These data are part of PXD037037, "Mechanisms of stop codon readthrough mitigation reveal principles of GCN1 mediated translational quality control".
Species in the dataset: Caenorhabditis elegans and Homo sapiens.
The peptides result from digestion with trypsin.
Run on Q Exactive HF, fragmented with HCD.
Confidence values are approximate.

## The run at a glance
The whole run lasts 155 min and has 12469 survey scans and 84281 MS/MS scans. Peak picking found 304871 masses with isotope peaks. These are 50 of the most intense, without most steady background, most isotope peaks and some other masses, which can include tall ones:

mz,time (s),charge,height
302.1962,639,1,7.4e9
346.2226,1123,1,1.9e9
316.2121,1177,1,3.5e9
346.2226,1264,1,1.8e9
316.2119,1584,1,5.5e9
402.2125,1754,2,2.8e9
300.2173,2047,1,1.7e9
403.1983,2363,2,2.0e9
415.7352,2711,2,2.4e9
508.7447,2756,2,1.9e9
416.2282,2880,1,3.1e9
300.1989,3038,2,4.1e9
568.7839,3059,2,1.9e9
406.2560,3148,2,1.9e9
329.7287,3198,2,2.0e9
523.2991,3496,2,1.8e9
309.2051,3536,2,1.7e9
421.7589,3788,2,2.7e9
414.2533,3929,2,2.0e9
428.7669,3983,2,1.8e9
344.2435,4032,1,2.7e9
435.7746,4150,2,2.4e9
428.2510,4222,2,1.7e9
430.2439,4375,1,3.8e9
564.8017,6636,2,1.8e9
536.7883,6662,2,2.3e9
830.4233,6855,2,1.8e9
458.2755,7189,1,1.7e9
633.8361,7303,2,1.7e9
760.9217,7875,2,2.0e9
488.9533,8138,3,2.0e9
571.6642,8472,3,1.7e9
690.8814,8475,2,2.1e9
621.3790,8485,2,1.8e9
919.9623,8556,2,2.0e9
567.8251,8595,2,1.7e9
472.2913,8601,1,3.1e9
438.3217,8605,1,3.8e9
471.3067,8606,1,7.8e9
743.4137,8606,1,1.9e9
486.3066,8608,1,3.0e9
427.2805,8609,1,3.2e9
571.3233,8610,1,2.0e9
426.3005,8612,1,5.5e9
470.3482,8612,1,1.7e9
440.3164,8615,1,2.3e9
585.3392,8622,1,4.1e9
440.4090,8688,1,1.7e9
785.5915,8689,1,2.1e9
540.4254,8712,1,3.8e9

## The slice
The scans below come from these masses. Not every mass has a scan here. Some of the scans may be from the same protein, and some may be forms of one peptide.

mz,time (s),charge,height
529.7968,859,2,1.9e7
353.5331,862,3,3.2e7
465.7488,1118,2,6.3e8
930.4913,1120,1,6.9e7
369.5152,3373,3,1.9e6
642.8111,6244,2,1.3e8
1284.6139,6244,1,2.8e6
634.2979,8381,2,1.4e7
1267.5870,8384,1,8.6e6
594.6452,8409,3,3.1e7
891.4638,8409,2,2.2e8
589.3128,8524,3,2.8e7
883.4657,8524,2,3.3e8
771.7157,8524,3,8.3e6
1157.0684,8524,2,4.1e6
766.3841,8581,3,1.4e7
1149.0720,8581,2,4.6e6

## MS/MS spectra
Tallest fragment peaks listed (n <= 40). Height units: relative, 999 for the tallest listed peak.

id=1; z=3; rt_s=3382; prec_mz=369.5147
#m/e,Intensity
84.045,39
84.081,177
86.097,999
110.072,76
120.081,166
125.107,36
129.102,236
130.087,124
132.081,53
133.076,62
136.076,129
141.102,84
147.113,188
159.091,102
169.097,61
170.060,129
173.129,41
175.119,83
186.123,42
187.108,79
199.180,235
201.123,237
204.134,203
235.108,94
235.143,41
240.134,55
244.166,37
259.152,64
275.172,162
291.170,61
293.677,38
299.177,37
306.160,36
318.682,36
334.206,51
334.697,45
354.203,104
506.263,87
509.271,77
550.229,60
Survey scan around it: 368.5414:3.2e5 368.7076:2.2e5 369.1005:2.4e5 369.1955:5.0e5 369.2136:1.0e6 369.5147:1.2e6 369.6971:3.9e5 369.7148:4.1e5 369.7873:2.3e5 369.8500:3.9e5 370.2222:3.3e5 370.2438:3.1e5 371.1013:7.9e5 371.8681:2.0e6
Sequences that fit:
  WLAK(+58.01)DEMR	0.30
Ion assignments: 86.097 imm(L/I), 159.091 imm(W), 175.119 y_1, 550.229 y_4, 84.045 imm(E-H2O), 306.160 y_2

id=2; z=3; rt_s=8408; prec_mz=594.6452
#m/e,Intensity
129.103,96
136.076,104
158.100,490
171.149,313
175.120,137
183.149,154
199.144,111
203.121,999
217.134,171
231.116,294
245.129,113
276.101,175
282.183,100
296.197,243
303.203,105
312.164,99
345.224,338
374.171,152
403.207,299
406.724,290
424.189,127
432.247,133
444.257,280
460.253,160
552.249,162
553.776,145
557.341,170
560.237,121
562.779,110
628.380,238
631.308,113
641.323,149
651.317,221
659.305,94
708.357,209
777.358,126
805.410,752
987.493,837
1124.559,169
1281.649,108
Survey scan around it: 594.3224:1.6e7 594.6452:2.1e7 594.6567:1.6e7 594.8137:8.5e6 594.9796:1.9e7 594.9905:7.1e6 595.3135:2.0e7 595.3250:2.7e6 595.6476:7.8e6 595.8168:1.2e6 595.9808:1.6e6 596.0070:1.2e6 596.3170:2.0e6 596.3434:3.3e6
Sequences that fit:
  YLM(+15.99)QVVNIPFEEGVK	0.99
Ion assignments: 805.410 y_7, 403.207 y_7^2+, 651.317 b_5, 708.357 y_6, 552.249 b_4, 374.171 internal-PFE, 432.247 y_4, 424.189 b_3, 560.237 internal-PFEEG, 303.203 y_3, 136.076 imm(Y), 129.103 y_1-H2O, 659.305 internal-PFEEGV

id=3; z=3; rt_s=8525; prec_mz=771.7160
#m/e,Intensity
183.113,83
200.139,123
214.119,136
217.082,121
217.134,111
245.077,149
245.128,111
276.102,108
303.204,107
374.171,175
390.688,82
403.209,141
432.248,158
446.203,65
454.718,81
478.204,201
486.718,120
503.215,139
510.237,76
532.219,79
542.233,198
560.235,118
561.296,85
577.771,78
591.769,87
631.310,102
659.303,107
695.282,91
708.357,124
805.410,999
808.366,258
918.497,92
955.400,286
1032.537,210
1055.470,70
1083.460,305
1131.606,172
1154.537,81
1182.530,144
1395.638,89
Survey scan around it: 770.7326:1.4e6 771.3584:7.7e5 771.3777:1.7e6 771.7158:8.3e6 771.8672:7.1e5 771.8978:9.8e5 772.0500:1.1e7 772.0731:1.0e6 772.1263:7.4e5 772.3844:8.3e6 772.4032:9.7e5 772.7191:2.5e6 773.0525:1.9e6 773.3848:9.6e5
Against scan 2, the neutral mass is about 531.21 Da heavier. The peaks in common include scan 2's y_3, y_4, y_6, y_7 and y_7^2+. Moved by the same mass: scan 2's b_3 to 955.400 (b_7 here), b_4 to 1083.460 (b_8 here), b_5 to 1182.530 (b_9 here).
Sequences that fit:
  DEMRYLM(+15.99)QVVNIPFEEGVK	0.99
Ion assignments: 805.410 y_7, 1083.460 b_8, 955.400 b_7, 808.366 b_6, 1032.537 y_9, 478.204 b_7^2+, 542.233 b_8^2+, 374.171 internal-PFE, 1131.606 y_10, 432.248 y_4, 245.077 b_2, 1182.530 b_9, 403.209 y_7^2+, 503.215 internal-PFEE, 214.119 internal-VN, 708.357 y_6, 217.082 a_2, 560.235 internal-PFEEG, 217.134 internal-PF-CO, 245.128 internal-PF, 276.102 internal-M(+15.99)Q, 303.204 y_3, 659.303 internal-PFEEGV, 918.497 y_8, 695.282 b_5, 1395.638 b_11, 591.769 b_9^2+, 1154.537 a_9, 532.219 b_4, 1055.470 a_8

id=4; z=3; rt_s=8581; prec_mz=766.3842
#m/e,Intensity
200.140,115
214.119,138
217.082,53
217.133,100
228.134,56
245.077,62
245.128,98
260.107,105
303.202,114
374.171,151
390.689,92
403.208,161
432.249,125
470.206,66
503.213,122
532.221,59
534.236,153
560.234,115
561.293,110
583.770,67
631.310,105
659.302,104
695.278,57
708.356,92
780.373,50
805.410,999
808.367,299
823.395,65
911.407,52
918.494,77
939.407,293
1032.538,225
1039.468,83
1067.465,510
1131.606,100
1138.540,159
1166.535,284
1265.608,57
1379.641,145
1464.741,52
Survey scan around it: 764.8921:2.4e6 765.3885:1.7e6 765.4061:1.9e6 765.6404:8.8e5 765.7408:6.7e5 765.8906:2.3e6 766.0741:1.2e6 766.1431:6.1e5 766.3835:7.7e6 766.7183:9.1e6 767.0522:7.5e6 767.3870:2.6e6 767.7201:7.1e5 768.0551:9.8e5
Relative to scan 3, the neutral mass is about 16.00 Da lighter. Shared peaks include that scan's y_3, y_4, y_6, y_7, y_7^2+, y_8, y_9 and y_10. Shifted by that mass, divided by the ion's charge: that scan's b_7 to 939.407, b_7^2+ to 470.206, b_8 to 1067.465, b_8^2+ to 534.236, b_9 to 1166.535.
Sequences that fit:
  DEMRYLMQVVNIPFEEGVK	0.99
Ion assignments: 805.410 y_7, 1067.465 b_8, 808.367 b_6, 939.407 b_7, 1166.535 b_9, 1032.538 y_9, 403.208 y_7^2+, 1138.540 a_9, 534.236 b_8^2+, 374.171 internal-PFE, 1379.641 b_11, 214.119 internal-VN, 432.249 y_4, 503.213 internal-PFEE, 560.234 internal-PFEEG, 200.140 internal-QV-CO, 303.202 y_3, 561.293 y_5, 260.107 internal-MQ, 659.302 internal-PFEEGV, 217.133 internal-PF-CO, 1131.606 y_10, 245.128 internal-PF, 708.356 y_6, 1039.468 a_8, 918.494 y_8, 583.770 b_9^2+, 470.206 b_7^2+, 245.077 b_2, 532.221 b_4, 695.278 b_5, 1265.608 b_10, 228.134 internal-QV, 217.082 a_2, 911.407 a_7, 780.373 a_6

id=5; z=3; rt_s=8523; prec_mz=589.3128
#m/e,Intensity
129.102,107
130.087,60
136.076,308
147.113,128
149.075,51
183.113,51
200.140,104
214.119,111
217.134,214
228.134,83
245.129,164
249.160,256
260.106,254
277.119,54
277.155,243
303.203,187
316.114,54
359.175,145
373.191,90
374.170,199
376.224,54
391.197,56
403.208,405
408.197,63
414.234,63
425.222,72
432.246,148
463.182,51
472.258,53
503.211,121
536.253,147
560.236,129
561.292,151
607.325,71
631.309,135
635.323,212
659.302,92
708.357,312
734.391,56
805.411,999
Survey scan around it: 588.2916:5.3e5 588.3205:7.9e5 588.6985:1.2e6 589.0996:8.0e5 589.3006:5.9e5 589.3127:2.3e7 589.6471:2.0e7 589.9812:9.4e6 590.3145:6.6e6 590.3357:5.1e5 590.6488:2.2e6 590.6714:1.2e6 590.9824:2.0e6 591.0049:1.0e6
Compared with scan 2, the neutral mass is about 16.00 Da lighter. Recurring here: that scan's y_3, y_4, y_6, y_7 and y_7^2+. Moved by the same mass: that scan's b_3 to 408.197, b_4 to 536.253, b_5 to 635.323.
Sequences that fit:
  YLMQVVNIPFEEGVK	0.99
Ion assignments: 805.411 y_7, 403.208 y_7^2+, 708.357 y_6, 136.076 imm(Y), 249.160 a_2, 260.106 internal-MQ, 277.155 b_2, 217.134 internal-PF-CO, 635.323 b_5, 374.170 internal-PFE, 303.203 y_3, 245.129 internal-PF, 561.292 y_5, 432.246 y_4, 536.253 b_4, 359.175 internal-MQV, 560.236 internal-PFEEG, 147.113 y_1, 503.211 internal-PFEE, 214.119 internal-VN, 129.102 y_1-H2O, 200.140 internal-QV-CO, 659.302 internal-PFEEGV, 373.191 internal-LMQ, 228.134 internal-QV, 607.325 y_11-NH3^2+, 408.197 b_3, 414.234 y_4-H2O, 130.087 y_1-NH3, 734.391 b_6, 316.114 internal-EEG, 277.119 internal-FE, 472.258 internal-LMQV, 463.182 internal-FEEG

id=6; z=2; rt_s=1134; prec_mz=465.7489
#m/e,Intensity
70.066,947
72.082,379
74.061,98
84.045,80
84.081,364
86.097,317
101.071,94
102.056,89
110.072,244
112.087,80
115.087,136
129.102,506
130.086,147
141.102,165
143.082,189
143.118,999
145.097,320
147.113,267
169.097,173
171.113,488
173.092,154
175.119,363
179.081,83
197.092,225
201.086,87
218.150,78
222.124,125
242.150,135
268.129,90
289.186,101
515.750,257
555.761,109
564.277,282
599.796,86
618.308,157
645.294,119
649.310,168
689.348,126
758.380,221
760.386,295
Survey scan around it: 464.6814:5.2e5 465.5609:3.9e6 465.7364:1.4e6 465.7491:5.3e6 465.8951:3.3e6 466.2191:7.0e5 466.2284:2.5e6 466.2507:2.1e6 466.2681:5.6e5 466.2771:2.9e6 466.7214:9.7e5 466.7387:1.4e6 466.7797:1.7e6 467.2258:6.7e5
Sequences that fit:
  AVAAAEEAAK	0.99
Ion assignments: 143.118 a_2, 129.102 y_1-H2O, 171.113 b_2, 72.082 imm(V), 84.081 imm(K-NH3), 760.386 y_8, 147.113 y_1, 618.308 y_6, 130.086 y_1-NH3, 242.150 b_3, 689.348 y_7, 289.186 y_3, 102.056 imm(E), 84.045 imm(E-H2O), 218.150 y_2

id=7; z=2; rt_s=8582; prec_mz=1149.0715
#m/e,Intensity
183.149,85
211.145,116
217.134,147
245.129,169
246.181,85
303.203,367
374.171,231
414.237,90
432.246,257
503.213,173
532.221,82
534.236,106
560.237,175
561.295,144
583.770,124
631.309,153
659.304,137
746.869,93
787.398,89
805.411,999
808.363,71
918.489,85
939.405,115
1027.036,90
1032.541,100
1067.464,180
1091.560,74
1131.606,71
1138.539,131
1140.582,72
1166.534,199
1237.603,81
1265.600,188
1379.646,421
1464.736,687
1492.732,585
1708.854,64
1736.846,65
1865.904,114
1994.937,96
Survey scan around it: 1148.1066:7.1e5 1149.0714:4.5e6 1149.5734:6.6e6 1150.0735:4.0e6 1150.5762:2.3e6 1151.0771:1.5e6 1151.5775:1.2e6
The same neutral mass as scan 4, at another charge and at about the same time. Recurring here: scan 4's b_11, y_3, y_4, y_5, y_7, y_8, y_9 and y_10.
Sequences that fit:
  DEMRYLMQVVNIPFEEGVK	0.99
Ion assignments: 805.411 y_7, 1464.736 a_12, 1492.732 b_12, 1379.646 b_11, 303.203 y_3, 432.246 y_4, 374.171 internal-PFE, 1166.534 b_9, 1265.600 b_10, 1067.464 b_8, 560.237 internal-PFEEG, 503.213 internal-PFEE, 245.129 internal-PF, 217.134 internal-PF-CO, 561.295 y_5, 659.304 internal-PFEEGV, 1138.539 a_9, 583.770 b_9^2+, 211.145 internal-IP, 939.405 b_7, 1865.904 b_15, 1032.541 y_9, 1994.937 b_16, 746.869 b_12^2+, 414.237 y_4-H2O, 1027.036 y_17^2+, 787.398 y_7-H2O, 918.489 y_8, 183.149 internal-IP-CO, 246.181 y_2, 532.221 b_4, 1237.603 a_10, 1091.560 y_18^2+, 808.363 b_6, 1131.606 y_10, 1736.846 b_14, 1708.854 a_14

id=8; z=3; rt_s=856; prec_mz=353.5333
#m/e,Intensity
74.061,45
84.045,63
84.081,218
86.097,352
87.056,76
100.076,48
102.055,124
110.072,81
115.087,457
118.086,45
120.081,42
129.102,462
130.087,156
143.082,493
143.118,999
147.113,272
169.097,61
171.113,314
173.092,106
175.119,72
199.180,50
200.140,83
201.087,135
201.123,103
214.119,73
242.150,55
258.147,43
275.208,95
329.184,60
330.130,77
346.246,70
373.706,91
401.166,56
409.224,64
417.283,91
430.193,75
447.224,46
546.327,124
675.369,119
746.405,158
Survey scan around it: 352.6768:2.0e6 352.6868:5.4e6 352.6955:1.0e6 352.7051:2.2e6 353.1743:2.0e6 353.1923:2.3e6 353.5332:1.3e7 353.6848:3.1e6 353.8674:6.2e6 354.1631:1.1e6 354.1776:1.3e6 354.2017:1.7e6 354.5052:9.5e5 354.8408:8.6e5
Relative to scan 6, this peptide measures about 128.09 Da heavier. The peaks in common include scan 6's b_2, b_3 and y_1. Moved by the same mass: scan 6's y_2 to 346.246 (y_3 here), y_3 to 417.283 (y_4 here), y_6 to 746.405 (y_7 here).
Sequences that fit:
  AVAAAEEAAKK	0.99
Ion assignments: 143.118 a_2, 143.082 internal-AA, 129.102 y_1-H2O, 115.087 internal-AA-CO, 171.113 b_2, 147.113 y_1, 84.081 imm(K-NH3), 746.405 y_7, 130.087 y_1-NH3, 201.087 internal-AE, 546.327 y_5, 102.055 imm(E), 675.369 y_6, 173.092 internal-AE-CO, 275.208 y_2, 417.283 y_4, 373.706 y_7^2+, 200.140 internal-AK, 330.130 internal-AEE, 214.119 internal-AAA, 346.246 y_3, 409.224 y_8^2+, 84.045 imm(E-H2O), 329.184 y_6-H2O^2+, 401.166 internal-AAEE, 242.150 b_3, 74.061 y_1^2+

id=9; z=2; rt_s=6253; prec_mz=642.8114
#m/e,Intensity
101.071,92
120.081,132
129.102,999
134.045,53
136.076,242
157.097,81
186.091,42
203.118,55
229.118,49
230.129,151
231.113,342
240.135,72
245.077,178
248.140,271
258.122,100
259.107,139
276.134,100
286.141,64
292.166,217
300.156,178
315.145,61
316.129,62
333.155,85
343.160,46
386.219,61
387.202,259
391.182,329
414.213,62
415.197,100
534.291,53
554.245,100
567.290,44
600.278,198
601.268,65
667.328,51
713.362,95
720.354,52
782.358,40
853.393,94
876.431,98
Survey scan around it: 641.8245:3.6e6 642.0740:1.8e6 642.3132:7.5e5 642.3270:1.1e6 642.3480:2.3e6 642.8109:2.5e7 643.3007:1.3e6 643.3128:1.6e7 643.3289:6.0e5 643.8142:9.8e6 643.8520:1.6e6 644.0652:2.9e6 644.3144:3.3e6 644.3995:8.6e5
Sequences that fit:
  QFGVADLYKED	0.99
Ion assignments: 129.102 internal-GV-CO, 391.182 y_3, 248.140 a_2, 136.076 imm(Y), 292.166 internal-YK, 600.278 b_6-H2O, 300.156 internal-ADL, 245.077 y_2-H2O, 259.107 b_2-NH3, 120.081 imm(F), 258.122 b_2-H2O, 554.245 y_4, 415.197 b_4-NH3, 276.134 b_2, 876.431 b_8-H2O, 713.362 b_7-H2O, 853.393 y_7, 101.071 a_1, 333.155 b_3, 157.097 internal-GV, 286.141 internal-VAD, 316.129 b_3-NH3, 414.213 b_4-H2O, 315.145 b_3-H2O, 134.045 y_1, 534.291 internal-LYKE, 667.328 y_5, 229.118 internal-DL, 343.160 internal-GVAD, 567.290 b_10-H2O^2+, 782.358 y_6

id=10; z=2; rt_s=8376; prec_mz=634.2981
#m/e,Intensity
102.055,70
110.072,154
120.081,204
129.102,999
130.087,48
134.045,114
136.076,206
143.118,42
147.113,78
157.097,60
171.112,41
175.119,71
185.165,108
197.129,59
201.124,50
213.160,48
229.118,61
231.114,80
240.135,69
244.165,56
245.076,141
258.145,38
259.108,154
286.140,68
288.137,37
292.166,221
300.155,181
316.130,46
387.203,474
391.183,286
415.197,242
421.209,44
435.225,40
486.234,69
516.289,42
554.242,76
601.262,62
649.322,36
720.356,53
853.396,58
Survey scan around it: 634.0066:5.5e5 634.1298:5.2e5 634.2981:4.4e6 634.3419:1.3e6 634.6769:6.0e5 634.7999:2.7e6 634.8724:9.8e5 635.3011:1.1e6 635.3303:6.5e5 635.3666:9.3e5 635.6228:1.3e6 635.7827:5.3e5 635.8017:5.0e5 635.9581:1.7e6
Relative to scan 9, the neutral mass is about 17.03 Da lighter. The peaks in common include scan 9's y_1, y_3, y_4 and y_7. Moved by the same mass: scan 9's b_2 to 259.108, b_3 to 316.130.
Sequences that fit:
  (-17.03)-QFGVADLYKED	0.99
Ion assignments: 387.203 a_4, 391.183 y_3, 415.197 b_4, 136.076 imm(Y), 120.081 imm(F), 300.155 internal-ADL, 259.108 b_2, 245.076 y_2-H2O, 134.045 y_1, 231.114 a_2, 554.242 y_4, 102.055 imm(E), 486.234 b_5, 286.140 internal-VAD, 601.262 b_6, 853.396 y_7, 316.130 b_3, 421.209 internal-YKE, 288.137 a_3, 649.322 y_5-H2O

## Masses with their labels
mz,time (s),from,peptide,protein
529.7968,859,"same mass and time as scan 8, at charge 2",AVAAAEEAAKK,"ATP synthase F(0) complex subunit e, mitochondrial (Q21732)"
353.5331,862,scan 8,AVAAAEEAAKK,"ATP synthase F(0) complex subunit e, mitochondrial (Q21732)"
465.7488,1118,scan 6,AVAAAEEAAK,"ATP synthase F(0) complex subunit e, mitochondrial (Q21732)"
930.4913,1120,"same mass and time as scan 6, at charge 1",AVAAAEEAAK,"ATP synthase F(0) complex subunit e, mitochondrial (Q21732)"
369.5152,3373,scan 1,WLAK(+58.01)DEMR (only a guess),"ATP synthase F(0) complex subunit e, mitochondrial (Q21732), if the peptide is right"
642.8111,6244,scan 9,QFGVADLYKED,"ATP synthase F(0) complex subunit e, mitochondrial (Q21732)"
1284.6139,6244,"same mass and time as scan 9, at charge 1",QFGVADLYKED,"ATP synthase F(0) complex subunit e, mitochondrial (Q21732)"
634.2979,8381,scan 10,(-17.03)-QFGVADLYKED,"ATP synthase F(0) complex subunit e, mitochondrial (Q21732)"
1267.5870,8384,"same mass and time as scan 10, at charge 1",(-17.03)-QFGVADLYKED,"ATP synthase F(0) complex subunit e, mitochondrial (Q21732)"
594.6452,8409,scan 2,YLM(+15.99)QVVNIPFEEGVK,"ATP synthase F(0) complex subunit e, mitochondrial (Q21732)"
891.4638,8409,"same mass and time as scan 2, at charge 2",YLM(+15.99)QVVNIPFEEGVK,"ATP synthase F(0) complex subunit e, mitochondrial (Q21732)"
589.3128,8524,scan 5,YLMQVVNIPFEEGVK,"ATP synthase F(0) complex subunit e, mitochondrial (Q21732)"
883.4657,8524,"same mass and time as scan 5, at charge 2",YLMQVVNIPFEEGVK,"ATP synthase F(0) complex subunit e, mitochondrial (Q21732)"
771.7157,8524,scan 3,DEMRYLM(+15.99)QVVNIPFEEGVK,"ATP synthase F(0) complex subunit e, mitochondrial (Q21732)"
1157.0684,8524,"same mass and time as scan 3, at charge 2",DEMRYLM(+15.99)QVVNIPFEEGVK,"ATP synthase F(0) complex subunit e, mitochondrial (Q21732)"
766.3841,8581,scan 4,DEMRYLMQVVNIPFEEGVK,"ATP synthase F(0) complex subunit e, mitochondrial (Q21732)"
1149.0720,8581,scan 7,DEMRYLMQVVNIPFEEGVK,"ATP synthase F(0) complex subunit e, mitochondrial (Q21732)"

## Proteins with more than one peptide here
- Scans 2, 3, 4, 5, 6, 7, 8, 9 and 10: 5 peptides of ATP synthase F(0) complex subunit e, mitochondrial (CELE_R04F11.2, Q21732). These scans cover residues 61-71 and 78-107 of its 107 residues. Scan 1 may belong here too.